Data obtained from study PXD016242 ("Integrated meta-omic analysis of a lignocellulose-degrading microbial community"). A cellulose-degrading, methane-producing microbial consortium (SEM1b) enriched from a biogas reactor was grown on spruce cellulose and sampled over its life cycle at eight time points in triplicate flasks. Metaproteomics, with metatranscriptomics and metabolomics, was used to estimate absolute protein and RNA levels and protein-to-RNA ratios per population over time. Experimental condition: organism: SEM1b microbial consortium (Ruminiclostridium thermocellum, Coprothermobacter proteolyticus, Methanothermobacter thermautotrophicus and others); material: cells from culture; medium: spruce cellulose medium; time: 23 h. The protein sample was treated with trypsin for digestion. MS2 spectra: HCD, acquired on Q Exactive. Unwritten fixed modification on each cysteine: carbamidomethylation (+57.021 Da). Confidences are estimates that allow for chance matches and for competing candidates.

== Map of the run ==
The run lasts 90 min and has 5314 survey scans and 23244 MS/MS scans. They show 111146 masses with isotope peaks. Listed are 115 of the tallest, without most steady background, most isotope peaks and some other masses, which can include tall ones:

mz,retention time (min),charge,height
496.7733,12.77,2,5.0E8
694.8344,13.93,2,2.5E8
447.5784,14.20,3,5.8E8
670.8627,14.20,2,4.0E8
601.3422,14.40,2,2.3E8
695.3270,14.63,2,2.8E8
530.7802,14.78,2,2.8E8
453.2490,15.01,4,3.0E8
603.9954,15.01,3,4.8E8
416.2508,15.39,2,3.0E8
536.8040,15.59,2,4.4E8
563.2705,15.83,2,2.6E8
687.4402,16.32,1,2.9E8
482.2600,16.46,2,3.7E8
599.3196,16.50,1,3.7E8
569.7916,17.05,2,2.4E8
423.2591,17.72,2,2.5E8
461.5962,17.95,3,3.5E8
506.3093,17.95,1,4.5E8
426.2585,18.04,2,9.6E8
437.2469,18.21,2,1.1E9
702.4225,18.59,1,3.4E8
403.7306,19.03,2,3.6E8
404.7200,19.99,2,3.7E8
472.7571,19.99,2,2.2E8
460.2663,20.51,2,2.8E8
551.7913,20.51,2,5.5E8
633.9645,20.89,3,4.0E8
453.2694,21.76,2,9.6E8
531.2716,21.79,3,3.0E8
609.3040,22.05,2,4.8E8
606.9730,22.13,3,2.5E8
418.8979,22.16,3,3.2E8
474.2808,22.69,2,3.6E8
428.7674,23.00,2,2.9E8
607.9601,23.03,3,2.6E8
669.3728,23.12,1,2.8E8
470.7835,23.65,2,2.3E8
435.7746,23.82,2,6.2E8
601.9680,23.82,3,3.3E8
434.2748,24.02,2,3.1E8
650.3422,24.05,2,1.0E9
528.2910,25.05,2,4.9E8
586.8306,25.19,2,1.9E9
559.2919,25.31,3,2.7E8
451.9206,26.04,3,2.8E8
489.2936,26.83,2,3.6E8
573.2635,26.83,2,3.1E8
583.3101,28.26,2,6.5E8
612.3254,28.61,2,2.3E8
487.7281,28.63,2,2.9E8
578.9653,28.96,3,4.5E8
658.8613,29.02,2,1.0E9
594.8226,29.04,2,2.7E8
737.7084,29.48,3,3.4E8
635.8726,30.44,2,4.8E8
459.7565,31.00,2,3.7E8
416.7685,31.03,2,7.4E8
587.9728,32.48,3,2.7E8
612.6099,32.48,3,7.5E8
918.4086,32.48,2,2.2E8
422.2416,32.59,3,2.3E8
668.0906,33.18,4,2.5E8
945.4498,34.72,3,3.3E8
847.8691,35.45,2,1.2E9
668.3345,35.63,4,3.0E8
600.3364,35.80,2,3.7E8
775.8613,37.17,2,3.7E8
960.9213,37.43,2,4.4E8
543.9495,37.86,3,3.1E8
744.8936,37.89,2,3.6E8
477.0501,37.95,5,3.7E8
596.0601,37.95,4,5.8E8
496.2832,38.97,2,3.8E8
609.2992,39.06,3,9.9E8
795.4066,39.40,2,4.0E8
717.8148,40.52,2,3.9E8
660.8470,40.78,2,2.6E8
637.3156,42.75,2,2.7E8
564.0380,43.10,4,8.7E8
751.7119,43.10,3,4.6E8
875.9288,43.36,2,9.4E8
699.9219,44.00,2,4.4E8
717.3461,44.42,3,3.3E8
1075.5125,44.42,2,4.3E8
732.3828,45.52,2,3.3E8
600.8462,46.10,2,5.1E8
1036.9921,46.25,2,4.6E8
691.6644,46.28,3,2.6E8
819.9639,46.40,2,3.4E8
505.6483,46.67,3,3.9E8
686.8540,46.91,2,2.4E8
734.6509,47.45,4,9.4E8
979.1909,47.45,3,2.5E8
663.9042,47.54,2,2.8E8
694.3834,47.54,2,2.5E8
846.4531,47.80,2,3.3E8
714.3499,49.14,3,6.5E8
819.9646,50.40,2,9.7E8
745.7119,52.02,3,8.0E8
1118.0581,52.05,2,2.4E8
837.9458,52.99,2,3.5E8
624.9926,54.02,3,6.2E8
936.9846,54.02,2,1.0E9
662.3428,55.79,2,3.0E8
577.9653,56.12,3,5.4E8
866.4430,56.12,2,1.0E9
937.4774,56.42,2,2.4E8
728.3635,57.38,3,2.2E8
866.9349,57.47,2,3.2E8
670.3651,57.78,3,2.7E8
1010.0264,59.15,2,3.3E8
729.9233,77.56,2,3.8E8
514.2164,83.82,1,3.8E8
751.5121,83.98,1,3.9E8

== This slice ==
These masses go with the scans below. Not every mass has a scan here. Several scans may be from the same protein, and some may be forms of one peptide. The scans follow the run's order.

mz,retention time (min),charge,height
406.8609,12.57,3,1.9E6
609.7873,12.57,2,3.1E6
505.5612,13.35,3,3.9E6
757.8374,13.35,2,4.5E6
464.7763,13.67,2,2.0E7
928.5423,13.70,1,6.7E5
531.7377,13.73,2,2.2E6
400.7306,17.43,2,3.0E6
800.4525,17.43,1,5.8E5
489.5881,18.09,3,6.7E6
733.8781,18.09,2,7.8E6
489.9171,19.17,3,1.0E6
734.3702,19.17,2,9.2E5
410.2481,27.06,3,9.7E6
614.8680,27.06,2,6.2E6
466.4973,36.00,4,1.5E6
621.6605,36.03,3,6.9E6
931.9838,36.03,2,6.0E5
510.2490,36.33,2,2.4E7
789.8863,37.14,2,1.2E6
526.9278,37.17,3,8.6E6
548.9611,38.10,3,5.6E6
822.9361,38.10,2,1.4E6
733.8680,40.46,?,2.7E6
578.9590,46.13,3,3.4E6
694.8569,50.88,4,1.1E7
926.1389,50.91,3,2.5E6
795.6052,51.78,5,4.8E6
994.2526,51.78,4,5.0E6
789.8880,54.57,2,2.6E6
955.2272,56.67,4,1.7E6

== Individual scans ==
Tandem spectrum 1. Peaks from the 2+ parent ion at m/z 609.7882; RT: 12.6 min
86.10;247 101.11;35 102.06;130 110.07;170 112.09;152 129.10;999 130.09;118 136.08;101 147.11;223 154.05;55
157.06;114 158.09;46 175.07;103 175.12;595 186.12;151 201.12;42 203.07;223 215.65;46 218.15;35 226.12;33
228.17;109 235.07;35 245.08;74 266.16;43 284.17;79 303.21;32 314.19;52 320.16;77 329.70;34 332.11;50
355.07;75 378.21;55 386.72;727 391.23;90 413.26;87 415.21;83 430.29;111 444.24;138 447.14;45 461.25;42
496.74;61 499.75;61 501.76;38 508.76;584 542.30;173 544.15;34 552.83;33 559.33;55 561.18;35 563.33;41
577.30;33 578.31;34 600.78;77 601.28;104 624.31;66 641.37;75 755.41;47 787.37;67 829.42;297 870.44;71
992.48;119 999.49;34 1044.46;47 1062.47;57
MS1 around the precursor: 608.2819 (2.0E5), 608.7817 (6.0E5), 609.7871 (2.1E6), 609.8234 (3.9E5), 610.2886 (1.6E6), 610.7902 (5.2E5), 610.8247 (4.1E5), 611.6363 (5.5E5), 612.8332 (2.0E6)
Proposed peptides:
- SDEDNVEVRR	99%
From: Serine--tRNA ligase (serS, A3DI04, Acetivibrio thermocellus)
Marked peaks: E immonium (102.06) | R-NH3 immonium (112.09) | y1-NH3 (158.09) | a2 (175.07) | y1 (175.12) | b2 (203.07) | internal DE (245.08) | y2-NH3 (314.19) | y5++ (329.70) | b3 (332.11) | y6-NH3++ (378.21) | y6++ (386.72) | y3-NH3 (413.26) | y3 (430.29) | y7++ (444.24) | b4 (447.14) | y8-H2O++ (499.75) | y8++ (508.76) | y4-NH3 (542.30) | b5-NH3 (544.15) | y4 (559.33) | b5 (561.18) | precursor-H2O++ (600.78) | precursor-NH3++ (601.28) | y5-NH3 (641.37) | y6-NH3 (755.41) | y7-NH3 (870.44) | y8-NH3 (999.49) | b9 (1044.46)

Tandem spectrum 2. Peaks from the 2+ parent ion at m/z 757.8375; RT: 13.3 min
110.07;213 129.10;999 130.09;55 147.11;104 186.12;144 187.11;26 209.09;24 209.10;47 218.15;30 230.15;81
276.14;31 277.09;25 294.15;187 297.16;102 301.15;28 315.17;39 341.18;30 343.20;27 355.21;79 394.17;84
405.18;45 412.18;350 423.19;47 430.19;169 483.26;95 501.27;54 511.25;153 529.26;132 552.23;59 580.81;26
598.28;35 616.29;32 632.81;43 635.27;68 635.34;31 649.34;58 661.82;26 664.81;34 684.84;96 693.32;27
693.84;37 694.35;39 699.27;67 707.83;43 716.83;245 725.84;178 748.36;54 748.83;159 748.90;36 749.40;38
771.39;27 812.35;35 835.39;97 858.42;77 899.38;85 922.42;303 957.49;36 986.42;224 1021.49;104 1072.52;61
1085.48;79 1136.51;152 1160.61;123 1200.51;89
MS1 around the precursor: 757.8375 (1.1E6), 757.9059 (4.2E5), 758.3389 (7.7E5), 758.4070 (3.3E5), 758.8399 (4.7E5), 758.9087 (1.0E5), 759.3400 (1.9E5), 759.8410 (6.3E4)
Proposed peptides:
- EGKDVSSLM[Oxidation]EEM[Oxidation]K	99%
From: Serine--tRNA ligase (serS, A3DI04, Acetivibrio thermocellus)
Marked peaks: y1-H2O (129.10) | y1-NH3 (130.09) | y1 (147.11) | y2-CH4SO (230.15) | y2-H2O (276.14) | y2 (294.15) | b3-H2O (297.16) | internal GKD (301.15) | b3 (315.17) | internal KDV (343.20) | y3-H2O (405.18) | b4-H2O (412.18) | y3 (423.19) | b4 (430.19) | a5 (501.27) | b5-H2O (511.25) | b5 (529.26) | y4 (552.23) | b6-H2O (598.28) | b6 (616.29) | y11-CH4SO++ (632.81) | y5-CH4SO (635.27) | y11++ (664.81) | y12++ (693.32) | y5 (699.27) | precursor-CH4SO++ (725.84) | y6-CH4SO (748.36) | precursor-H2O++ (748.83) | y6 (812.35) | y7-CH4SO (835.39) | y7 (899.38) | y8-CH4SO (922.42) | y8 (986.42) | y9-CH4SO (1021.49) | y9 (1085.48) | y10-CH4SO (1136.51) | y10 (1200.51)

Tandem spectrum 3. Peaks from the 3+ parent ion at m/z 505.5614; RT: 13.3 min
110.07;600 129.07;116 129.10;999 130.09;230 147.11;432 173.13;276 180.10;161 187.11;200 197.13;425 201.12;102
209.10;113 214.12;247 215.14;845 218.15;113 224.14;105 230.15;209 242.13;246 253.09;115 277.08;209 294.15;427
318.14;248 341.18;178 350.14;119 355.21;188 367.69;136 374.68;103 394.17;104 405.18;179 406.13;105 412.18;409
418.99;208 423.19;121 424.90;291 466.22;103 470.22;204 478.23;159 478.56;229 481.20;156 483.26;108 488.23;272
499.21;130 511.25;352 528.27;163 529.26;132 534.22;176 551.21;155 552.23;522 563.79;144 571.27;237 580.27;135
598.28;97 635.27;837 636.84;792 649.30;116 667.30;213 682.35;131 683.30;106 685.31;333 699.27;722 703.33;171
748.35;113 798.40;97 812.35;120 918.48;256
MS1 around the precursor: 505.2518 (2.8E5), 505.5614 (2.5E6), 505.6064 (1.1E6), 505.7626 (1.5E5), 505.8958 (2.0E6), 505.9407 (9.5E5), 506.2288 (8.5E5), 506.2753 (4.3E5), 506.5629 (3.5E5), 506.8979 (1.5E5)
Same neutral mass as scan 2, at another charge and at about the same time. Recurring here: scan 2's b5, y1, y2, y3, y4, y5 and y6.
Proposed peptides:
- EGKDVSSLM[Oxidation]EEM[Oxidation]K	99%
From: Serine--tRNA ligase (serS, A3DI04, Acetivibrio thermocellus)
Marked peaks: y1-H2O (129.10) | y1-NH3 (130.09) | y1 (147.11) | y2-CH4SO (230.15) | y2 (294.15) | y5-CH4SO++ (318.14) | y5++ (350.14) | y3-H2O (405.18) | internal M[Oxidation]EE (406.13) | b4-H2O (412.18) | y3 (423.19) | y4-CH4SO (488.23) | b5-H2O (511.25) | b5 (529.26) | y4-H2O (534.22) | y4 (552.23) | b6-H2O (598.28) | y5-CH4SO (635.27) | b7-H2O (685.31) | y5 (699.27) | b7 (703.33) | y6-CH4SO (748.35) | b8-H2O (798.40) | y6 (812.35)

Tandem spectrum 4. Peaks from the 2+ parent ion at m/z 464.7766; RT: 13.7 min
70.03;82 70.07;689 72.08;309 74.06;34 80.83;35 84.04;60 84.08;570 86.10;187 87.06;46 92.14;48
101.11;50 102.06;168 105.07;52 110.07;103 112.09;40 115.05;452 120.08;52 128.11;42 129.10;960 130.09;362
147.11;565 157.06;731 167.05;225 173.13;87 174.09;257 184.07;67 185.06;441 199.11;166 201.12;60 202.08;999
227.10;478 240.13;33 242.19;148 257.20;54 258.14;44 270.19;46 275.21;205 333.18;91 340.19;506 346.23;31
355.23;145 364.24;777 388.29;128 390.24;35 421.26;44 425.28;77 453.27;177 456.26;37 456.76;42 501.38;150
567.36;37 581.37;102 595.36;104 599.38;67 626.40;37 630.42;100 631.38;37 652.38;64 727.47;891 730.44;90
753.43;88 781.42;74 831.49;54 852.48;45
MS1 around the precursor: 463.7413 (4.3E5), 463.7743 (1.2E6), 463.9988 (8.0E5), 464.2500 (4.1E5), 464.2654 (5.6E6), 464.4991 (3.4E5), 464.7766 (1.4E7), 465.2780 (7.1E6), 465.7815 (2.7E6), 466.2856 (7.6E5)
Proposed peptides:
- SNPEILKK	99%
From: Serine--tRNA ligase (serS, A3DI04, Acetivibrio thermocellus)
Marked peaks: P immonium (70.07) | E-H2O immonium (84.04) | K-NH3 immonium (84.08) | L/I immonium (86.10) | N immonium (87.06) | K immonium (101.11) | E immonium (102.06) | y1-H2O (129.10) | y1-NH3 (130.09) | y1 (147.11) | a2 (174.09) | b2-H2O (184.07) | b2-NH3 (185.06) | internal PE-CO (199.11) | b2 (202.08) | internal PE (227.10) | internal LK (242.19) | y2-H2O (257.20) | y2 (275.21) | internal PEI (340.19) | y6-H2O++ (355.23) | y6++ (364.24) | y3 (388.29) | y7++ (421.26) | internal PEIL (453.27) | precursor-NH3++ (456.26) | precursor-NH3++ 13C (456.76) | y4 (501.38) | internal PEILK (581.37) | y5 (630.42) | y6 (727.47)

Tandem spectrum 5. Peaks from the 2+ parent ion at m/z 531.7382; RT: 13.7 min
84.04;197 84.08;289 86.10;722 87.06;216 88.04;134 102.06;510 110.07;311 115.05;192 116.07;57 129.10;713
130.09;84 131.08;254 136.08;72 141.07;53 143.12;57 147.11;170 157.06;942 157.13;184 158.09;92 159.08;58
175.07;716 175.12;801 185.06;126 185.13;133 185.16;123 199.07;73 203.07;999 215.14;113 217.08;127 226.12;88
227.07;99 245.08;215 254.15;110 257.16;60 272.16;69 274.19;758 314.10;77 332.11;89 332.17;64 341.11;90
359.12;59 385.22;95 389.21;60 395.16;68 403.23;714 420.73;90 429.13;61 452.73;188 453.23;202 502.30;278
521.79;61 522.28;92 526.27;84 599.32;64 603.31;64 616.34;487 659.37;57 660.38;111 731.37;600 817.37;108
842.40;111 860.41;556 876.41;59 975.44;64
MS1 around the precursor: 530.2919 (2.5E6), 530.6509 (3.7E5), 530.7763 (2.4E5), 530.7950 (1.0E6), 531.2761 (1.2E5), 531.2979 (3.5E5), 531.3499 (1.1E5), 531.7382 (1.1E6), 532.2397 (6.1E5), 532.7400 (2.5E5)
Against scan 1, this peptide measures about 156.10 Da lighter. Recurring here: scan 1's b2, b3 and y1. Shifted by that mass: scan 1's y3 to 274.19 (y2 here), y4 to 403.23 (y3 here).
Proposed peptides:
- SDEDNVEVR	99%
From: Serine--tRNA ligase (serS, A3DI04, Acetivibrio thermocellus)
Marked peaks: E-H2O immonium (84.04) | N immonium (87.06) | D immonium (88.04) | E immonium (102.06) | y1-NH3 (158.09) | a2 (175.07) | y1 (175.12) | b2-H2O (185.06) | b2 (203.07) | internal DE-CO (217.08) | internal DE-H2O (227.07) | internal DE (245.08) | y2-NH3 (257.16) | y2 (274.19) | b3-H2O (314.10) | b3 (332.11) | internal EDN-H2O (341.11) | internal EDN (359.12) | y3-H2O (385.22) | y3 (403.23) | b4-H2O (429.13) | y4 (502.30) | y5-NH3 (599.32) | y5 (616.34) | y6 (731.37) | y7-H2O (842.40) | y7 (860.41) | y8 (975.44)

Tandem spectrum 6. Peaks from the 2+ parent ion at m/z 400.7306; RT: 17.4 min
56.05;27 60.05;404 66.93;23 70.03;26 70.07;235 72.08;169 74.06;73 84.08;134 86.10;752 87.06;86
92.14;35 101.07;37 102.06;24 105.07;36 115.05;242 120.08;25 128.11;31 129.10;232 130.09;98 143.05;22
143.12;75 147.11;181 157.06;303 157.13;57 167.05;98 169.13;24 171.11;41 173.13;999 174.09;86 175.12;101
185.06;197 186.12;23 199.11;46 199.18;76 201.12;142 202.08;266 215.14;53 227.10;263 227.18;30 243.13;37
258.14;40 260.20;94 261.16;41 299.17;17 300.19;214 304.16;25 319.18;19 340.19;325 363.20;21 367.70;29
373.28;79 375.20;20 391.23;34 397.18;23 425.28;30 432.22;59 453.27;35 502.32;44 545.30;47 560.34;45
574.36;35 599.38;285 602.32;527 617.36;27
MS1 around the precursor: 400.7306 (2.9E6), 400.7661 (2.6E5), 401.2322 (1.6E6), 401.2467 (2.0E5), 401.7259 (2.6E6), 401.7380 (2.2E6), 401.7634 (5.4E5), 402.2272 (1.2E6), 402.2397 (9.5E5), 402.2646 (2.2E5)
Compared with scan 4, the neutral mass is about 128.09 Da lighter. Recurring here: scan 4's b2 and y1. Moved by the same mass, divided by the ion's charge: that scan's y3 to 260.20 (y2 here), y4 to 373.28 (y3 here), y5 to 502.32 (y4 here), y6 to 599.38 (y5 here), y6++ to 300.19 (y5++ here).
Proposed peptides:
- SNPEILK	95%
From: Serine--tRNA ligase (serS, A3DI04, Acetivibrio thermocellus)
Marked peaks: a1 (60.05) | P immonium (70.07) | K-NH3 immonium (84.08) | L/I immonium (86.10) | N immonium (87.06) | E immonium (102.06) | y1-H2O (129.10) | y1-NH3 (130.09) | y1 (147.11) | a2 (174.09) | b2-NH3 (185.06) | b2 (202.08) | y2 (260.20) | y5++ (300.19) | internal PEI (340.19) | y3 (373.28) | internal PEIL (453.27) | y4 (502.32) | y5 (599.38)

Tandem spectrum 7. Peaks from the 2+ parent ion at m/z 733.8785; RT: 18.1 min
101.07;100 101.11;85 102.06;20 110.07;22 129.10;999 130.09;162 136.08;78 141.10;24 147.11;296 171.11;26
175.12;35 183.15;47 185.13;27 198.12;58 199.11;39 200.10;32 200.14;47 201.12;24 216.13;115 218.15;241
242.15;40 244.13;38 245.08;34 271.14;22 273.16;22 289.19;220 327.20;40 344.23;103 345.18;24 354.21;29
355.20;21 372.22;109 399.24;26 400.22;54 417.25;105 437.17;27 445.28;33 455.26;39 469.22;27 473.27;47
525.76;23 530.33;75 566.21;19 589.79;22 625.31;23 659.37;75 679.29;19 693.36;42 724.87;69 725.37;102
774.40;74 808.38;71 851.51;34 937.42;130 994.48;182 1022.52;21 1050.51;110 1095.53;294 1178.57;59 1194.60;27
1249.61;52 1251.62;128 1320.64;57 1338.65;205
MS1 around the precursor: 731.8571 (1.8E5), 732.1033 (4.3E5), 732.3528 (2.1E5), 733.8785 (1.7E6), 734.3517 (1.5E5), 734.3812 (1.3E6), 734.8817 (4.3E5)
Proposed peptides:
- KSGVTGYDELQAAK	99%
From: Proposed homoserine kinase (Cthe_1292, A3DEZ5, Acetivibrio thermocellus)
Marked peaks: Q immonium (101.07) | a1 (101.11) | E immonium (102.06) | y1-H2O (129.10) | y1-NH3 (130.09) | Y immonium (136.08) | y1 (147.11) | b2-H2O (198.12) | b2-NH3 (199.11) | internal QA (200.10) | y2-H2O (200.14) | y2-NH3 (201.12) | b2 (216.13) | y2 (218.15) | internal LQ (242.15) | internal SGV (244.13) | internal DE (245.08) | internal QAA (271.14) | b3 (273.16) | y3 (289.19) | a4 (344.23) | internal SGVT (345.18) | b4-H2O (354.21) | b4-NH3 (355.20) | b4 (372.22) | y4-H2O (399.24) | y4-NH3 (400.22) | y4 (417.25) | internal TGYD (437.17) | a5 (445.28) | b5-H2O (455.26) | b9++ (469.22) | b5 (473.27) | b10++ (525.76) | y5 (530.33) | b11++ (589.79) | b12++ (625.31) | y6 (659.37) | b7 (693.36) | precursor-H2O++ (724.87) | precursor-NH3++ (725.37) | y7 (774.40) | b8 (808.38) | b9 (937.42) | y9 (994.48) | a10 (1022.52) | b10 (1050.51) | y10 (1095.53) | b11 (1178.57) | y11 (1194.60) | b12 (1249.61) | y12 (1251.62) | b13 (1320.64) | y13 (1338.65)

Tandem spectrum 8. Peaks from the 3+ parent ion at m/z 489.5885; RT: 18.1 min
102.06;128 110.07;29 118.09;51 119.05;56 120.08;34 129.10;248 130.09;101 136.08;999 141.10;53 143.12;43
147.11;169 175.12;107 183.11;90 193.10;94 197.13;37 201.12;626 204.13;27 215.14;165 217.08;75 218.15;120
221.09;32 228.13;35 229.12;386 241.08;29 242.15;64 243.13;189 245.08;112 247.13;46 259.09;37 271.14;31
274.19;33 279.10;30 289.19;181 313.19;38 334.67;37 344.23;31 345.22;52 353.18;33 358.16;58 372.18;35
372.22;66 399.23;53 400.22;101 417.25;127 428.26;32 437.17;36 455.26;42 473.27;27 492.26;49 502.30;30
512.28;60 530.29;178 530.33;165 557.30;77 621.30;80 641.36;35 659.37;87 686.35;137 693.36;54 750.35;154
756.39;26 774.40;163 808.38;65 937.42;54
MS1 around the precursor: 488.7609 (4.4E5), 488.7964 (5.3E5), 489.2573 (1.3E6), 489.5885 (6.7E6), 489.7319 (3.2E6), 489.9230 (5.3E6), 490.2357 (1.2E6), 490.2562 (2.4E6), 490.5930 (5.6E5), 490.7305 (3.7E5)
Same neutral mass as scan 7, at another charge and at about the same time. The peaks in common include that scan's b9, y1, y2, y3, y4, y5, y6 and y7.
Proposed peptides:
- KSGVTGYDELQAAK	99%
From: Proposed homoserine kinase (Cthe_1292, A3DEZ5, Acetivibrio thermocellus)
Marked peaks: E immonium (102.06) | y1-H2O (129.10) | y1-NH3 (130.09) | Y immonium (136.08) | y1 (147.11) | internal GY-CO (193.10) | y2-NH3 (201.12) | internal EL-CO (215.14) | internal DE-CO (217.08) | y2 (218.15) | internal GY (221.09) | b5-H2O++ (228.13) | internal LQ (242.15) | internal EL (243.13) | internal DE (245.08) | internal QAA (271.14) | internal YD (279.10) | y3 (289.19) | internal LQA (313.19) | a4 (344.23) | internal DEL (358.16) | b4 (372.22) | y4-H2O (399.23) | y4-NH3 (400.22) | y4 (417.25) | internal TGYD (437.17) | b5-H2O (455.26) | b5 (473.27) | a6 (502.30) | b6-H2O (512.28) | b6 (530.29) | y5 (530.33) | y6-H2O (641.36) | y6 (659.37) | b7 (693.36) | y7-H2O (756.39) | y7 (774.40) | b8 (808.38) | b9 (937.42)

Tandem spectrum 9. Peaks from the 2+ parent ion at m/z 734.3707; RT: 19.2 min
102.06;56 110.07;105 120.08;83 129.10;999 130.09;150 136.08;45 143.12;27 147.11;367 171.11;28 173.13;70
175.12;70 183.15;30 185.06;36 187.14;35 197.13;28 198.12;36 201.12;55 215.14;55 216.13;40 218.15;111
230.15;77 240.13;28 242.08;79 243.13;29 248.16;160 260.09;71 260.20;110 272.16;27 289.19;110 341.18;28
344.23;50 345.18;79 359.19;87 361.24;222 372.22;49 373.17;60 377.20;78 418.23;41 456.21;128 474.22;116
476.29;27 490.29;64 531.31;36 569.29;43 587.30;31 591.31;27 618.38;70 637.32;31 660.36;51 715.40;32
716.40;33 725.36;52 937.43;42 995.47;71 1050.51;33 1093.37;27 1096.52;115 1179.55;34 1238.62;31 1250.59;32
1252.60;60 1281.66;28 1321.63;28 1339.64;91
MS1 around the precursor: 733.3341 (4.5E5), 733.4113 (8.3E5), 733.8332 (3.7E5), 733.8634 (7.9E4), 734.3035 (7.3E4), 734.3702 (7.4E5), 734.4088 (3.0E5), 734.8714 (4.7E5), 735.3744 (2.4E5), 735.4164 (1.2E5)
Against scan 8, the neutral mass is about 0.98 Da heavier. Recurring here: scan 8's b4, b9, y1, y2 and y3. Moved by the same mass: that scan's y4 to 418.23, y5 to 531.31, y6 to 660.36.
Proposed peptides:
- KSGVTGYDELQ[Deamidated]AAK	99%
From: Proposed homoserine kinase (Cthe_1292, A3DEZ5, Acetivibrio thermocellus)
Marked peaks: E immonium (102.06) | y1-H2O (129.10) | y1-NH3 (130.09) | Y immonium (136.08) | y1 (147.11) | b2-H2O (198.12) | y2-NH3 (201.12) | b2 (216.13) | y2 (218.15) | y3-NH3 (272.16) | y3 (289.19) | a4 (344.23) | internal SGVT (345.18) | b4 (372.22) | y4 (418.23) | y5 (531.31) | y6 (660.36) | precursor-H2O++ (725.36) | b9 (937.43) | y9 (995.47) | b10 (1050.51) | y10 (1096.52) | b11 (1179.55) | b12 (1250.59) | y12 (1252.60) | b13 (1321.63) | y13 (1339.64)

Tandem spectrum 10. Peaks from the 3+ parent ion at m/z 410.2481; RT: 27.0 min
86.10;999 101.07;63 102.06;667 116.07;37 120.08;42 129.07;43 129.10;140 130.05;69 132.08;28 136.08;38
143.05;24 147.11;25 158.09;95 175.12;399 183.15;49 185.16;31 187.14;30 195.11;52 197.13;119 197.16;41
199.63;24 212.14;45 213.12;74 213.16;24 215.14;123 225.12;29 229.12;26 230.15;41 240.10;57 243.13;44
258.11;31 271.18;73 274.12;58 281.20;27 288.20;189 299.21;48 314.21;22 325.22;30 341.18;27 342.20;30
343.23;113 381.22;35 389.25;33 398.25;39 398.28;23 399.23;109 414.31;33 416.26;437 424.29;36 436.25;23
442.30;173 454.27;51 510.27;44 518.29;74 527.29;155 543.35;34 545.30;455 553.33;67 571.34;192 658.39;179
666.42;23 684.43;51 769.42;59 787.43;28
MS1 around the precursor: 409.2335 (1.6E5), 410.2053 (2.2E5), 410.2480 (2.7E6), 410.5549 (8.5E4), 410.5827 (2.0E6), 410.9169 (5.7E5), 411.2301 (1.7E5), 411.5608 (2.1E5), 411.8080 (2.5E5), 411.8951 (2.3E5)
Proposed peptides:
- KTLVELEQLR	99%
From: Serine--tRNA ligase (serS, A3DI04, Acetivibrio thermocellus)
Marked peaks: L/I immonium (86.10) | Q immonium (101.07) | E immonium (102.06) | y1-NH3 (158.09) | y1 (175.12) | internal LV-CO (185.16) | internal TL-CO (187.14) | internal TL-H2O (197.13) | b2-H2O (212.14) | b2-NH3 (213.12) | internal LV (213.16) | internal TL (215.14) | internal EL-H2O (225.12) | internal VE (229.12) | b2 (230.15) | internal EQ-H2O (240.10) | internal EL (243.13) | internal EQ (258.11) | y2-NH3 (271.18) | y2 (288.20) | internal TLV (314.21) | b3-H2O (325.22) | internal LVE (342.20) | b3 (343.23) | y3-H2O (398.25) | y3-NH3 (399.23) | a4 (414.31) | y3 (416.26) | b4-H2O (424.29) | b4 (442.30) | y4-H2O (527.29) | a5 (543.35) | y4 (545.30) | b5-H2O (553.33) | b5 (571.34) | y5 (658.39) | b6-H2O (666.42) | b6 (684.43) | y6-H2O (769.42) | y6 (787.43)

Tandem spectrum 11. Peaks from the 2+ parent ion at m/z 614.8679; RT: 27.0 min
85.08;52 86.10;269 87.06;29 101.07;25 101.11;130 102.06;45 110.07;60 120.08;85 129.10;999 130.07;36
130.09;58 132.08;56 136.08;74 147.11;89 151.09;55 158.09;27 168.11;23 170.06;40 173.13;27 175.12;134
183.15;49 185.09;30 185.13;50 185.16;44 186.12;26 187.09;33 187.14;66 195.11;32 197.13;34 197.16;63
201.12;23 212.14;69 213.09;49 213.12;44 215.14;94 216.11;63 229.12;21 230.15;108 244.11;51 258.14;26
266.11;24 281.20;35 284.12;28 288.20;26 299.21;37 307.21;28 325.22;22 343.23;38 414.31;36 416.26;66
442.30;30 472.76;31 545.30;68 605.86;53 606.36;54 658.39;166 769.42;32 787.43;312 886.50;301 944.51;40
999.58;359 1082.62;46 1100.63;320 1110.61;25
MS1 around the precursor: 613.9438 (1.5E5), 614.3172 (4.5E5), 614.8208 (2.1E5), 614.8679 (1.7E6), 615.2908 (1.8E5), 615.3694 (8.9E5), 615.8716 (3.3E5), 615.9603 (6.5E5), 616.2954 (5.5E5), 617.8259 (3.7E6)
Same neutral mass as scan 10, at another charge and at about the same time. Shared peaks include that scan's b3, b4, y1, y2, y3, y4, y5 and y6.
Proposed peptides:
- KTLVELEQLR	99%
From: Serine--tRNA ligase (serS, A3DI04, Acetivibrio thermocellus)
Marked peaks: L/I immonium (86.10) | Q immonium (101.07) | a1 (101.11) | E immonium (102.06) | y1-NH3 (158.09) | y1 (175.12) | internal TL-CO (187.14) | internal TL-H2O (197.13) | internal VE-CO (201.12) | b2-H2O (212.14) | b2-NH3 (213.12) | internal TL (215.14) | internal VE (229.12) | b2 (230.15) | y2 (288.20) | b3-H2O (325.22) | b3 (343.23) | a4 (414.31) | y3 (416.26) | b4 (442.30) | y4 (545.30) | precursor-H2O++ (605.86) | precursor-NH3++ (606.36) | y5 (658.39) | y6-H2O (769.42) | y6 (787.43) | y7 (886.50) | y8 (999.58) | y9-H2O (1082.62) | y9 (1100.63)

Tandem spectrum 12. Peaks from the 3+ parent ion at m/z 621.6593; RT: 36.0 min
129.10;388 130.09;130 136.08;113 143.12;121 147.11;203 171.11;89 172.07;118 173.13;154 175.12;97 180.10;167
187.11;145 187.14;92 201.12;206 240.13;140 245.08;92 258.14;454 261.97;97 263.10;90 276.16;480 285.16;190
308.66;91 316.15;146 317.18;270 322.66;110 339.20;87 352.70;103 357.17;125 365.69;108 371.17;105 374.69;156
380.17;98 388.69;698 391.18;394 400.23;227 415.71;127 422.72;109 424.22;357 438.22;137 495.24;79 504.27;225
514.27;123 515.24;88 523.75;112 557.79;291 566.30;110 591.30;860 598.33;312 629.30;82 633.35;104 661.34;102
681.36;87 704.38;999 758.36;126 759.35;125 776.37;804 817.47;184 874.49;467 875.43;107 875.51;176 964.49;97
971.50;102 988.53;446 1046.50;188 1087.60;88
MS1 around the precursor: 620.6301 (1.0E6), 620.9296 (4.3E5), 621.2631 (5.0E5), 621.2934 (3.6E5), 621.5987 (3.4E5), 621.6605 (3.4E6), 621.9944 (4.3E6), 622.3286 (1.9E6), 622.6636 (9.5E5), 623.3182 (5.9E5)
Proposed peptides:
- RKDNFDVNGLLSLDEK	99%
From: Serine--tRNA ligase (serS, A3DI04, Acetivibrio thermocellus)
Marked peaks: y1-H2O (129.10) | y1-NH3 (130.09) | internal GL-CO (143.12) | y1 (147.11) | internal GL (171.11) | internal NG (172.07) | internal LS-CO (173.13) | internal LS (201.12) | internal DE (245.08) | y2-H2O (258.14) | internal FD (263.10) | y2 (276.16) | internal NGL (285.16) | internal SLD (316.15) | b5-NH3++ (322.66) | y6++ (352.70) | b6-NH3++ (380.17) | b6++ (388.69) | y3 (391.18) | b3 (400.23) | b7++ (438.22) | b8++ (495.24) | y4 (504.27) | b4 (514.27) | b9-NH3++ (515.24) | b9++ (523.75) | y5 (591.30) | a5 (633.35) | b5 (661.34) | y6 (704.38) | b6-H2O (758.36) | b6-NH3 (759.35) | b6 (776.37) | y7 (817.47) | y8 (874.49) | b7 (875.43) | y9-NH3 (971.50) | y9 (988.53) | b9 (1046.50) | y10 (1087.60)

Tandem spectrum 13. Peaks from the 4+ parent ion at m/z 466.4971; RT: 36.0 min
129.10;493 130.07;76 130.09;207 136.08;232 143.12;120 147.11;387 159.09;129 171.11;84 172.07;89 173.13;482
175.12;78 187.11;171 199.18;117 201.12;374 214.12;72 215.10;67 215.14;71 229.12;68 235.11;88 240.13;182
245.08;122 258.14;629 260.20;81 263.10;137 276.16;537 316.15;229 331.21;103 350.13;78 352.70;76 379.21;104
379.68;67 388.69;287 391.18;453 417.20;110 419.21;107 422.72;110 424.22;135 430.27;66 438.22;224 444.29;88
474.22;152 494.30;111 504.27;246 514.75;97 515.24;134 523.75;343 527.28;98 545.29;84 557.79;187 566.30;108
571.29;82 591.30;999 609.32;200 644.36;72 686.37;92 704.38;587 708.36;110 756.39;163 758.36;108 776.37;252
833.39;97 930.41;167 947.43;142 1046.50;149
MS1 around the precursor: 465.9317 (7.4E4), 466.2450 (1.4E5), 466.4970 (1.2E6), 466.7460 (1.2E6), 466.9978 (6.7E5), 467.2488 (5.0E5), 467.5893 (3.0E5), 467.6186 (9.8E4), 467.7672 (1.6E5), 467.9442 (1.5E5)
Same neutral mass as scan 12, at another charge and at about the same time. The peaks in common include scan 12's b9++, y1, y2, y3, y4, y5, y6 and y6++.
Proposed peptides:
- RKDNFDVNGLLSLDEK	99%
From: Serine--tRNA ligase (serS, A3DI04, Acetivibrio thermocellus)
Marked peaks: y1-H2O (129.10) | y1-NH3 (130.09) | internal GL-CO (143.12) | y1 (147.11) | internal GL (171.11) | internal NG (172.07) | internal LS-CO (173.13) | internal DV-CO (187.11) | internal LS (201.12) | internal VN (214.12) | internal DV (215.10) | internal LD (229.12) | internal FD-CO (235.11) | internal DE (245.08) | y2-H2O (258.14) | internal FD (263.10) | y2 (276.16) | internal SLD (316.15) | y6++ (352.70) | b6-H2O++ (379.68) | b6++ (388.69) | y3 (391.18) | b7++ (438.22) | y4 (504.27) | b9-H2O++ (514.75) | b9-NH3++ (515.24) | b9++ (523.75) | b10-H2O++ (571.29) | y5 (591.30) | y6-H2O (686.37) | y6 (704.38) | b6-H2O (758.36) | b6 (776.37) | b9 (1046.50)

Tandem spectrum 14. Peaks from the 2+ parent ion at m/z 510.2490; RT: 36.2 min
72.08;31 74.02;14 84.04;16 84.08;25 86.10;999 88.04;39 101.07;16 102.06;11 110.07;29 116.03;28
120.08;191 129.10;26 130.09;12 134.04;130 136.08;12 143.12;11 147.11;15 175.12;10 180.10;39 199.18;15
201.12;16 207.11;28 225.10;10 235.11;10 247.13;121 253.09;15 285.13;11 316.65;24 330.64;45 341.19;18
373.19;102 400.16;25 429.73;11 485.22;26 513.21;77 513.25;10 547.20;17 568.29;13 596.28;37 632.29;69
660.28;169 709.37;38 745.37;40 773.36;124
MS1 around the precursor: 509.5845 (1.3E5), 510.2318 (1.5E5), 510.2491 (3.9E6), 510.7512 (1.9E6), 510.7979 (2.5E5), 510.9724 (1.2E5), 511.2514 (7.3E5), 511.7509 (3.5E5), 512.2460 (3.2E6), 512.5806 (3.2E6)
Proposed peptides:
- LM[Oxidation]DHFILD	90%
From: Proposed homoserine kinase (Cthe_1292, A3DEZ5, Acetivibrio thermocellus)
Marked peaks: L/I immonium (86.10) | D immonium (88.04) | H immonium (110.07) | y1-H2O (116.03) | F immonium (120.08) | y1 (134.04) | internal DH-CO (225.10) | y2 (247.13) | internal DH (253.09) | internal HF (285.13) | b5++ (330.64) | internal DHF (400.16) | a4 (485.22) | b4 (513.21) | internal DHFI (513.25) | internal M[Oxidation]DHF (547.20) | b5-CH4SO (596.28) | a5 (632.29) | b5 (660.28) | b6-CH4SO (709.37) | a6 (745.37) | b6 (773.36)

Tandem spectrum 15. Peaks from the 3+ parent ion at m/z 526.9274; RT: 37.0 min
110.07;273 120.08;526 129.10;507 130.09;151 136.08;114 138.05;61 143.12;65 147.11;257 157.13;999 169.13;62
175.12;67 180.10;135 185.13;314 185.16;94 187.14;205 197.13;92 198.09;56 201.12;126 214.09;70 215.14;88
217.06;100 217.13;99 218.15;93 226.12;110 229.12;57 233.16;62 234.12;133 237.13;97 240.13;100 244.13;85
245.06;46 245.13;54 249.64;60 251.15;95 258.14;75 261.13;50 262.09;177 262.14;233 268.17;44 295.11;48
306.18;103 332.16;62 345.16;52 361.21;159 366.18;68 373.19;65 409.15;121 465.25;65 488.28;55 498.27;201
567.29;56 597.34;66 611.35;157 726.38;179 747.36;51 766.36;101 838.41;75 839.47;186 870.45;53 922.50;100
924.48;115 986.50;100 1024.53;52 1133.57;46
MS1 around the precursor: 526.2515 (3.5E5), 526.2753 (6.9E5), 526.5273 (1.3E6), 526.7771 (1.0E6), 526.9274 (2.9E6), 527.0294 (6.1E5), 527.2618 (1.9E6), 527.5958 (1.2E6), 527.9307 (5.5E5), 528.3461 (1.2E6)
Proposed peptides:
- ALM[Oxidation]NFM[Oxidation]LDLHVDK	99%
From: Serine--tRNA ligase (serS, A3DI04, Acetivibrio thermocellus)
Marked peaks: H immonium (110.07) | F immonium (120.08) | y1-H2O (129.10) | y1-NH3 (130.09) | y1 (147.11) | a2 (157.13) | b2 (185.13) | internal LD-CO (201.12) | internal LD (229.12) | internal HV (237.13) | y2-H2O (244.13) | y4++ (249.64) | internal LH (251.15) | internal LM[Oxidation] (261.13) | internal M[Oxidation]N (262.09) | y2 (262.14) | b3-CH4SO (268.17) | internal FM[Oxidation] (295.11) | y5++ (306.18) | b3 (332.16) | y3 (361.21) | internal DLH (366.18) | internal M[Oxidation]NF (409.15) | internal DLHV (465.25) | y4 (498.27) | y9++ (567.29) | y5 (611.35) | y6 (726.38) | y7 (839.47) | y8-CH4SO (922.50) | y8 (986.50) | y9 (1133.57)

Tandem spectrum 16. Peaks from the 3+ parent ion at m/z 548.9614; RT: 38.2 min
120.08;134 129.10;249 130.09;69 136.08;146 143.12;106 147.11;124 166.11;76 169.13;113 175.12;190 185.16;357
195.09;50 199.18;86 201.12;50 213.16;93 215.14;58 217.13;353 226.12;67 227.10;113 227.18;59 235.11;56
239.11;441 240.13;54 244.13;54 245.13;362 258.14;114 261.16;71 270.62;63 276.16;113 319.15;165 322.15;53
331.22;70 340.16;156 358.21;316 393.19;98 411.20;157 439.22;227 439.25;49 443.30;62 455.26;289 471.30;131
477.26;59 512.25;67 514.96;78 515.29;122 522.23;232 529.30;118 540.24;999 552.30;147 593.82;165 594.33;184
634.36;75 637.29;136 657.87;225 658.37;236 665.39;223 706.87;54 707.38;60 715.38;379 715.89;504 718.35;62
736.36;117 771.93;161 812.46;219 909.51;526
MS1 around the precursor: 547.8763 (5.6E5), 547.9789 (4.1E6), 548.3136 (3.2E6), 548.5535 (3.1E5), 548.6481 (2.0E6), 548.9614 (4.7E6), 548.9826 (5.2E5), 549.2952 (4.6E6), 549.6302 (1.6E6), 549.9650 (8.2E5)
Proposed peptides:
- THTAEPVPFLLYQ[Deamidated]K	99%
From: Proposed homoserine kinase (Cthe_1292, A3DEZ5, Acetivibrio thermocellus)
Marked peaks: F immonium (120.08) | y1-H2O (129.10) | y1-NH3 (130.09) | Y immonium (136.08) | y1 (147.11) | internal LL-CO (199.18) | internal PF-CO (217.13) | internal EP (227.10) | internal LL (227.18) | b2 (239.11) | internal PF (245.13) | y2-H2O (258.14) | internal FL (261.16) | b5++ (270.62) | y2 (276.16) | b6++ (319.15) | b3-H2O (322.15) | b3 (340.16) | internal PFL (358.21) | b4-H2O (393.19) | b4 (411.20) | y3 (439.22) | y7++ (455.26) | internal PFLL (471.30) | a5 (512.25) | b5-H2O (522.23) | b5 (540.24) | y4 (552.30) | internal PFLLY (634.36) | b6 (637.29) | y5 (665.39) | b7-H2O (718.35) | b7 (736.36) | y6 (812.46) | y7 (909.51)

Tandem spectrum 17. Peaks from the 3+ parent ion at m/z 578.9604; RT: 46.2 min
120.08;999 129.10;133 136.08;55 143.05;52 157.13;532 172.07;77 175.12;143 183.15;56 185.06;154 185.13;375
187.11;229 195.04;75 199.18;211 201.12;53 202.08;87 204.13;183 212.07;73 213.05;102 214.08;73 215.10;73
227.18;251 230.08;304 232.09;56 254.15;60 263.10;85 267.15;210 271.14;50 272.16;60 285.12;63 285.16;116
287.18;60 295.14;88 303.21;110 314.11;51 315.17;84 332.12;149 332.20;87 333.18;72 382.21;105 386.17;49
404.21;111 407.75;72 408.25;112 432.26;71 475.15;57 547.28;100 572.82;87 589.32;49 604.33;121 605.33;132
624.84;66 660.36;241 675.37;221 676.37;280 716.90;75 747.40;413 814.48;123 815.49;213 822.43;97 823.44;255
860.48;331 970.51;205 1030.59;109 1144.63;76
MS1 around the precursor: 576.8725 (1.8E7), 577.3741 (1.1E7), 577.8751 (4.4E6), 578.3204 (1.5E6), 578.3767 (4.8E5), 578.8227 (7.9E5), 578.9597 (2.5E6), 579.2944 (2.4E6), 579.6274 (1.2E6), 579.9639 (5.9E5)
Proposed peptides:
- DNFDVNGLLSLDEKR	99%
From: Serine--tRNA ligase (serS, A3DI04, Acetivibrio thermocellus)
Marked peaks: F immonium (120.08) | y1 (175.12) | a2 (202.08) | b2-H2O (212.07) | b2-NH3 (213.05) | b2 (230.08) | internal VNG (271.14) | internal NGL (285.16) | y2 (303.21) | internal DVNG (386.17) | y3 (432.26) | b4-NH3 (475.15) | y4 (547.28) | y10++ (572.82) | y6 (747.40) | y7 (860.48) | y9 (1030.59) | y10 (1144.63)

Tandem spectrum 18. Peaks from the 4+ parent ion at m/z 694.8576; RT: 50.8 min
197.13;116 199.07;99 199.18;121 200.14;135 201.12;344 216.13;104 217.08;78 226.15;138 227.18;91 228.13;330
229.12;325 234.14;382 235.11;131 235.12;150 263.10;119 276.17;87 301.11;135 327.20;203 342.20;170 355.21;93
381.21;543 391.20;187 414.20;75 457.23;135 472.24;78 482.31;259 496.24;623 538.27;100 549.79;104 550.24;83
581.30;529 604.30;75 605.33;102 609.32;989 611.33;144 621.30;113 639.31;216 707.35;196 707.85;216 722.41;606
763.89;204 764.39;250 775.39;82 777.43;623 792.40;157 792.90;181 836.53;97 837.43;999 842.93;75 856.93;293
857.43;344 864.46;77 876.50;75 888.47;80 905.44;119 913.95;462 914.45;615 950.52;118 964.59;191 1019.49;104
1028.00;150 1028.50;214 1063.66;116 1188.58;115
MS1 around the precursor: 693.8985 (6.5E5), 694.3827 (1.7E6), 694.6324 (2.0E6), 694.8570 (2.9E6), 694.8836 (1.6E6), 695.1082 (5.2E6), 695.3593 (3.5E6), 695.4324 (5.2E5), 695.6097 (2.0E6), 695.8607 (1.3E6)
Proposed peptides:
- KFDFTPKPHWEIGENLDILDFSK	99%
From: Serine--tRNA ligase (serS, A3DI04, Acetivibrio thermocellus)
Marked peaks: internal IL-CO (199.18) | internal NL-CO (200.14) | internal LD-CO (201.12) | y2-H2O (216.13) | internal PK (226.15) | internal IL (227.18) | internal NL (228.13) | internal LD (229.12) | y2 (234.14) | internal FS (235.11) | internal PH (235.12) | internal FD (263.10) | b2 (276.17) | internal GEN (301.11) | internal TPK (327.20) | internal LDI (342.20) | y3 (381.21) | b3 (391.20) | internal IGEN (414.20) | internal DILD (457.23) | y4 (496.24) | b4 (538.27) | b9++ (549.79) | internal PHWE (550.24) | y5 (609.32) | b5-H2O (621.30) | b5 (639.31) | b11++ (707.35) | b11++ 13C (707.85) | y6 (722.41) | b12++ (763.89) | b12++ 13C (764.39) | internal PKPHWE (775.39) | b13++ (792.40) | b13++ 13C (792.90) | y7 (837.43) | b14++ (856.93) | b14++ 13C (857.43) | b7 (864.46) | b15-NH3++ (905.44) | b15++ (913.95) | b15++ 13C (914.45) | y8 (950.52) | b17-NH3++ (1019.49) | b17++ (1028.00) | b17++ 13C (1028.50)

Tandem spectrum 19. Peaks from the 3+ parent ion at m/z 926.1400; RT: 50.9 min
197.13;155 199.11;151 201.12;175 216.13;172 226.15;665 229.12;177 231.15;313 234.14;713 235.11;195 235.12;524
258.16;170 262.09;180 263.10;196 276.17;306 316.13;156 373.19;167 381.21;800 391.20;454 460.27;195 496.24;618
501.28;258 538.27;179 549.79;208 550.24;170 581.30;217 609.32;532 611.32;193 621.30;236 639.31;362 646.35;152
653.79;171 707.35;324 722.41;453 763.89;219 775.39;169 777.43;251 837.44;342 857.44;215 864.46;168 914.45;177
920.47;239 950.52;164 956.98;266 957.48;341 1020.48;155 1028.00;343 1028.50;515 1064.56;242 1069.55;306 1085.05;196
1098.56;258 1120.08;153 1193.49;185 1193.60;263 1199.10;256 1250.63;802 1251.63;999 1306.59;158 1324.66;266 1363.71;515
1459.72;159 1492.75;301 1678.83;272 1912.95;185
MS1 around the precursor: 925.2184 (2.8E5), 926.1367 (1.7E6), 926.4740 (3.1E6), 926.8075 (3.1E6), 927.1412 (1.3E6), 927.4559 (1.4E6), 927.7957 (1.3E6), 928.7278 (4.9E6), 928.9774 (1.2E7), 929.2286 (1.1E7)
Same neutral mass as scan 18, at another charge and at about the same time. Shared peaks include that scan's b17++, y2, y3, y4, y5, y6, y7 and y8.
Proposed peptides:
- KFDFTPKPHWEIGENLDILDFSK	99%
From: Serine--tRNA ligase (serS, A3DI04, Acetivibrio thermocellus)
Marked peaks: internal TP (199.11) | internal LD-CO (201.12) | y2-H2O (216.13) | internal PK (226.15) | internal LD (229.12) | y2 (234.14) | internal FS (235.11) | internal PH (235.12) | b2-H2O (258.16) | internal FD (263.10) | b2 (276.17) | internal WE (316.13) | b3-H2O (373.19) | y3 (381.21) | b3 (391.20) | internal PKPH (460.27) | y4 (496.24) | b4 (538.27) | b9++ (549.79) | internal PHWE (550.24) | y5 (609.32) | a5 (611.32) | b5-H2O (621.30) | b5 (639.31) | internal PKPHW (646.35) | b11++ (707.35) | y6 (722.41) | b12++ (763.89) | internal PKPHWE (775.39) | y7 (837.44) | b7 (864.46) | precursor-NH3+++ (920.47) | y8 (950.52) | y16++ (956.98) | y16++ 13C (957.48) | b17++ (1028.00) | b17++ 13C (1028.50) | y9 (1064.56) | y18++ (1069.55) | y19++ (1120.08) | y10 (1193.60) | y11 (1250.63) | y11 13C (1251.63) | y22++ (1324.66) | y12 (1363.71) | y13 (1492.75) | y14 (1678.83) | y16 (1912.95)

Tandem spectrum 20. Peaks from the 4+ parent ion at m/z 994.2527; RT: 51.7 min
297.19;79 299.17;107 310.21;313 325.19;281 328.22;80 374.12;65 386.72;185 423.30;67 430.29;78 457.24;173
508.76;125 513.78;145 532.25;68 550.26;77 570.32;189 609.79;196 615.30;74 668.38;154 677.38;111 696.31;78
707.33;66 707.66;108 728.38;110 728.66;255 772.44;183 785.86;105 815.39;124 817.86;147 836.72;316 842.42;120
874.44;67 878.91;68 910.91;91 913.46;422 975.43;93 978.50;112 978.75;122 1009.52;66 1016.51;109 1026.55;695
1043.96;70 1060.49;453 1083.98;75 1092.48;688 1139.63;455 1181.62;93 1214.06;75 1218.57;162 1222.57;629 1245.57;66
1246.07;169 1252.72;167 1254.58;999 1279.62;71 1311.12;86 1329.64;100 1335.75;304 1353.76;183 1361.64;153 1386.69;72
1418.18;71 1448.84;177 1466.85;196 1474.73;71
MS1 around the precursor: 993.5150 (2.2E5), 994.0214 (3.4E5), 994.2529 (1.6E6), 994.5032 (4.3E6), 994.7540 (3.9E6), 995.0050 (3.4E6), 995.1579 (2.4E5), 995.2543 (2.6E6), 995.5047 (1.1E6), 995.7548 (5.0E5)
Relative to scan 1, this peptide measures about 2755.42 Da heavier. Shared peaks include scan 1's y3, y6++ and y8++.
Proposed peptides:
- KIDEELNAILLTIPNIPHESVPM[Oxidation]GDSDEDNVEVRR	99%
From: Serine--tRNA ligase (serS, A3DI04, Acetivibrio thermocellus)
Marked peaks: internal LNA (299.17) | internal LLT-H2O (310.21) | internal IPN (325.19) | internal LLT (328.22) | internal DEE (374.12) | y6++ (386.72) | y3 (430.29) | b8++ (457.24) | y8++ (508.76) | b9++ (513.78) | internal PHESV (550.26) | b10++ (570.32) | y10++ (609.79) | b5 (615.30) | b12-H2O++ (668.38) | b12++ (677.38) | y18+++ (696.31) | b6 (728.38) | y19+++ (728.66) | y6 (772.44) | y14-CH4SO++ (785.86) | y14++ (817.86) | y22+++ (836.72) | b7 (842.42) | y16-CH4SO++ (878.91) | y16++ (910.91) | b8 (913.46) | y17++ (975.43) | b9-NH3 (1009.52) | y8 (1016.51) | b9 (1026.55) | y18++ (1043.96) | y19-CH4SO++ (1060.49) | y19-NH3++ (1083.98) | y19++ (1092.48) | b10 (1139.63) | y10 (1218.57) | y22-CH4SO++ (1222.57) | y22-H2O++ (1245.57) | y22-NH3++ (1246.07) | b11 (1252.72) | y22++ (1254.58) | y23++ (1311.12) | y24-CH4SO++ (1329.64) | b12-H2O (1335.75) | b12 (1353.76) | y24++ (1361.64) | y25++ (1418.18) | b13-H2O (1448.84) | b13 (1466.85) | y26++ (1474.73)

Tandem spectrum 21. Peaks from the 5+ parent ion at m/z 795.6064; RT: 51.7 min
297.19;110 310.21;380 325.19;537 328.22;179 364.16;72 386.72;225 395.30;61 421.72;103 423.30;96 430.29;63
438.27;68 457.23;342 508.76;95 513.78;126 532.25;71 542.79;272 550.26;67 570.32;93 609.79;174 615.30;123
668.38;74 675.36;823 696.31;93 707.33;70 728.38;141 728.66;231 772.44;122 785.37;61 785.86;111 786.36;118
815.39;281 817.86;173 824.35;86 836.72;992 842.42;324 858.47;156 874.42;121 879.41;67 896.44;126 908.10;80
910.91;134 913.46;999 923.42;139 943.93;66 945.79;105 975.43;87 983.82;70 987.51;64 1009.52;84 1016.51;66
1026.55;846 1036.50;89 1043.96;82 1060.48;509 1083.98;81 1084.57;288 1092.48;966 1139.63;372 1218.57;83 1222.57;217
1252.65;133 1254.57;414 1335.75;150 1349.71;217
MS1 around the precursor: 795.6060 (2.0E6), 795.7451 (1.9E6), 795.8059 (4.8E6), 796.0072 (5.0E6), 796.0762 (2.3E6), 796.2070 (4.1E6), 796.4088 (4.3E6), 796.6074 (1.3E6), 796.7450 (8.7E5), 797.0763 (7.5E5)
Same neutral mass as scan 20, at another charge and at about the same time. The peaks in common include that scan's y16++, y17++, y18++, y18+++, y19++, y19+++, y22++ and y22+++.
Proposed peptides:
- KIDEELNAILLTIPNIPHESVPM[Oxidation]GDSDEDNVEVRR	99%
From: Serine--tRNA ligase (serS, A3DI04, Acetivibrio thermocellus)
Marked peaks: internal LLT-H2O (310.21) | internal IPN (325.19) | internal LLT (328.22) | internal PHE (364.16) | y6++ (386.72) | b7++ (421.72) | y3 (430.29) | internal IPNI (438.27) | b8++ (457.23) | y8++ (508.76) | b9++ (513.78) | internal PHESV (550.26) | b10++ (570.32) | y10++ (609.79) | b5 (615.30) | b12-H2O++ (668.38) | y18+++ (696.31) | b6 (728.38) | y19+++ (728.66) | y6 (772.44) | y14-CH4SO++ (785.86) | y14-CH4SO++ 13C (786.36) | y14++ (817.86) | y22+++ (836.72) | b7 (842.42) | y23+++ (874.42) | b8-NH3 (896.44) | y24+++ (908.10) | y16++ (910.91) | b8 (913.46) | y25+++ (945.79) | y17++ (975.43) | b9-NH3 (1009.52) | y8 (1016.51) | b9 (1026.55) | y18++ (1043.96) | y19-CH4SO++ (1060.48) | y19-NH3++ (1083.98) | y19++ (1092.48) | b10 (1139.63) | y10 (1218.57) | y22-CH4SO++ (1222.57) | y22++ (1254.57) | b12-H2O (1335.75)
Probably mixed in: FVIDDSM[Oxidation]VLPPAPEGAEVEVVR, charge 3, m/z 795.74; its peaks: b7 (824.35) | y8 (858.47) | b8 (923.42) | y9 (987.51) | b9 (1036.50) | y10 (1084.57) | y12 (1252.65) | y13 (1349.71)

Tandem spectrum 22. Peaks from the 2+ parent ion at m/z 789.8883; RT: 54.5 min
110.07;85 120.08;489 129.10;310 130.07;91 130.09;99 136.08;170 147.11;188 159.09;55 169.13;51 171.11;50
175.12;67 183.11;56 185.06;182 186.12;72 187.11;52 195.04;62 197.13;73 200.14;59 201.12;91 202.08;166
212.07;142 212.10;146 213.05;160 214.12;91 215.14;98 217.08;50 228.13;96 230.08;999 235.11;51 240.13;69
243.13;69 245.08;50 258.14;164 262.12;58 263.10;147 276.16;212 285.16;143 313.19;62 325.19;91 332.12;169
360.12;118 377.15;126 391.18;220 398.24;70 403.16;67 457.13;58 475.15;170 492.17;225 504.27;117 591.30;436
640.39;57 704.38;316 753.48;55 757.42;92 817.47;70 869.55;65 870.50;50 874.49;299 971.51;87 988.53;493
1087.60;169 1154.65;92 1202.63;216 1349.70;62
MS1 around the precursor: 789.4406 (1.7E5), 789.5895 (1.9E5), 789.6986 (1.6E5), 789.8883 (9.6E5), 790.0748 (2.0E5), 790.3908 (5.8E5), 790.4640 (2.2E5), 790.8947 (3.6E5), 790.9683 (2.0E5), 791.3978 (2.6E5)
Compared with scan 17, the neutral mass is about 156.10 Da lighter. The peaks in common include scan 17's b2. Moved by the same mass: scan 17's y2 to 147.11 (y1 here), y3 to 276.16 (y2 here), y4 to 391.18 (y3 here), y6 to 591.30 (y5 here), y7 to 704.38 (y6 here).
Proposed peptides:
- DNFDVNGLLSLDEK	99%
From: Serine--tRNA ligase (serS, A3DI04, Acetivibrio thermocellus)
Marked peaks: F immonium (120.08) | y1-H2O (129.10) | y1-NH3 (130.09) | y1 (147.11) | internal GL (171.11) | internal LS-H2O (183.11) | internal VN-CO (186.12) | internal LS (201.12) | a2 (202.08) | b2-H2O (212.07) | b2-NH3 (213.05) | internal VN (214.12) | internal DE-CO (217.08) | b2 (230.08) | internal FD-CO (235.11) | internal DE (245.08) | y2-H2O (258.14) | internal NF (262.12) | internal FD (263.10) | y2 (276.16) | internal NGL (285.16) | b3-NH3 (360.12) | b3 (377.15) | y3 (391.18) | internal NGLL (398.24) | b4-NH3 (475.15) | b4 (492.17) | y4 (504.27) | y5 (591.30) | y6 (704.38) | y7 (817.47) | y8 (874.49) | y9-NH3 (971.51) | y9 (988.53) | y10 (1087.60) | y11 (1202.63) | y12 (1349.70)

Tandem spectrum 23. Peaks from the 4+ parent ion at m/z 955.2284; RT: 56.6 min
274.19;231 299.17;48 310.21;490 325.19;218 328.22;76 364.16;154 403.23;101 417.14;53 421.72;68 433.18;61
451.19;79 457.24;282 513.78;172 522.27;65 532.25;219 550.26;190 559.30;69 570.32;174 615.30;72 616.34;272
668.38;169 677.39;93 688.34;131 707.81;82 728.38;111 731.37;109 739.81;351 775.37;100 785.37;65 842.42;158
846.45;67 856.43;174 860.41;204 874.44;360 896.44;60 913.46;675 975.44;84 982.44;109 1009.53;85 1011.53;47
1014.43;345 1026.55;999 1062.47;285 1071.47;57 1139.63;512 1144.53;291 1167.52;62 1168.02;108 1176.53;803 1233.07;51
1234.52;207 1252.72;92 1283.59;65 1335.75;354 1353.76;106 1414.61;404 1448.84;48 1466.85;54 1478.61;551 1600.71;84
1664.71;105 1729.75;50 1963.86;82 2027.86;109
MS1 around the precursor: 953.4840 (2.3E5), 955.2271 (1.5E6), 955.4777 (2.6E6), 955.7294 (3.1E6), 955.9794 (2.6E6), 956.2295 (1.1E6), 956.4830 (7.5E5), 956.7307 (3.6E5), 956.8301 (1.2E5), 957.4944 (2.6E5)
Relative to scan 20, this peptide measures about 156.10 Da lighter. Shared peaks include that scan's b9, b9++, b10, b10++, b11, b12, b12++ and b13. Moved by the same mass, divided by the ion's charge: scan 20's y3 to 274.19 (y2 here), y6 to 616.34 (y5 here), y8 to 860.41 (y7 here), y10 to 1062.47 (y9 here), y14++ to 739.81 (y13++ here).
Proposed peptides:
- KIDEELNAILLTIPNIPHESVPM[Oxidation]GDSDEDNVEVR	99%
From: Serine--tRNA ligase (serS, A3DI04, Acetivibrio thermocellus)
Marked peaks: y2 (274.19) | internal LNA (299.17) | internal LLT-H2O (310.21) | internal IPN (325.19) | internal LLT (328.22) | internal PHE (364.16) | y3 (403.23) | internal PM[Oxidation]GD (417.14) | b7++ (421.72) | internal PHES (451.19) | b8++ (457.24) | b9++ (513.78) | internal PHESV (550.26) | internal PNIPH (559.30) | b10++ (570.32) | b5 (615.30) | y5 (616.34) | b12-H2O++ (668.38) | b12++ (677.39) | internal PNIPHE (688.34) | y13-CH4SO++ (707.81) | b6 (728.38) | y6 (731.37) | y13++ (739.81) | b7 (842.42) | y7 (860.41) | b8-NH3 (896.44) | b8 (913.46) | y8 (975.44) | y18-CH4SO++ (982.44) | b9-NH3 (1009.53) | y18++ (1014.43) | b9 (1026.55) | y9 (1062.47) | b10 (1139.63) | y21-CH4SO++ (1144.53) | y21-H2O++ (1167.52) | y21-NH3++ (1168.02) | y21++ (1176.53) | y22++ (1233.07) | y11 (1234.52) | b11 (1252.72) | y23++ (1283.59) | b12-H2O (1335.75) | b12 (1353.76) | y13-CH4SO (1414.61) | b13-H2O (1448.84) | b13 (1466.85) | y13 (1478.61) | y15-CH4SO (1600.71) | y15 (1664.71) | y16-CH4SO (1729.75) | y18-CH4SO (1963.86) | y18 (2027.86)

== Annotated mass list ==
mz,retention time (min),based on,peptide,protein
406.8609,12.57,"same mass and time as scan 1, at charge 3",SDEDNVEVRR,serS
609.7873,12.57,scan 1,SDEDNVEVRR,serS
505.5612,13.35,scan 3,EGKDVSSLM[Oxidation]EEM[Oxidation]K,serS
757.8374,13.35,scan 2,EGKDVSSLM[Oxidation]EEM[Oxidation]K,serS
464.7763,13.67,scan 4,SNPEILKK,serS
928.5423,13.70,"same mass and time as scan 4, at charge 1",SNPEILKK,serS
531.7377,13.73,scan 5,SDEDNVEVR,serS
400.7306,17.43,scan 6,SNPEILK,serS
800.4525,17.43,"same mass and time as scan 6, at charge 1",SNPEILK,serS
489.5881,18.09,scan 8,KSGVTGYDELQAAK,Proposed homoserine kinase (A3DEZ5)
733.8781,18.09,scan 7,KSGVTGYDELQAAK,Proposed homoserine kinase (A3DEZ5)
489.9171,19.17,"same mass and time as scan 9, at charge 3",KSGVTGYDELQ[Deamidated]AAK,Proposed homoserine kinase (A3DEZ5)
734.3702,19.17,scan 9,KSGVTGYDELQ[Deamidated]AAK,Proposed homoserine kinase (A3DEZ5)
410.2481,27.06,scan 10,KTLVELEQLR,serS
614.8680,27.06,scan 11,KTLVELEQLR,serS
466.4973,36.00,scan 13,RKDNFDVNGLLSLDEK,serS
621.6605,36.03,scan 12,RKDNFDVNGLLSLDEK,serS
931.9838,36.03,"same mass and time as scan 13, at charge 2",RKDNFDVNGLLSLDEK,serS
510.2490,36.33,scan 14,LM[Oxidation]DHFILD,Proposed homoserine kinase (A3DEZ5)
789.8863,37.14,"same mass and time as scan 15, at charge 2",ALM[Oxidation]NFM[Oxidation]LDLHVDK,serS
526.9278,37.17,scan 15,ALM[Oxidation]NFM[Oxidation]LDLHVDK,serS
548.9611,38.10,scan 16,THTAEPVPFLLYQ[Deamidated]K,Proposed homoserine kinase (A3DEZ5)
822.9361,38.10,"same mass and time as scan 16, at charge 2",THTAEPVPFLLYQ[Deamidated]K,Proposed homoserine kinase (A3DEZ5)
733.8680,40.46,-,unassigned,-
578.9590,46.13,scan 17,DNFDVNGLLSLDEKR,serS
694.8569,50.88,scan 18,KFDFTPKPHWEIGENLDILDFSK,serS
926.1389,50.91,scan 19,KFDFTPKPHWEIGENLDILDFSK,serS
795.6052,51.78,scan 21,KIDEELNAILLTIPNIPHESVPM[Oxidation]GDSDEDNVEVRR,serS
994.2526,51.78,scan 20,KIDEELNAILLTIPNIPHESVPM[Oxidation]GDSDEDNVEVRR,serS
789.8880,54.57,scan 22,DNFDVNGLLSLDEK,serS
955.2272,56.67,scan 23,KIDEELNAILLTIPNIPHESVPM[Oxidation]GDSDEDNVEVR,serS

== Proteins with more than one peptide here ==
- Scans 1, 2, 3, 4, 5, 6, 10, 11, 12, 13, 15, 17, 18, 19, 20, 21, 22 and 23: 13 peptides of Serine--tRNA ligase (serS, A3DI04, Acetivibrio thermocellus). These scans cover residues 9-16, 21-37, 39-48, 64-76, 91-125, 131-153 and 175-187 of its 423 residues.
- Scans 7, 8, 9, 14 and 16: 3 peptides of Proposed homoserine kinase (Cthe_1292, A3DEZ5, Acetivibrio thermocellus). These scans cover residues 353-366, 371-384 and 395-402 of its 402 residues.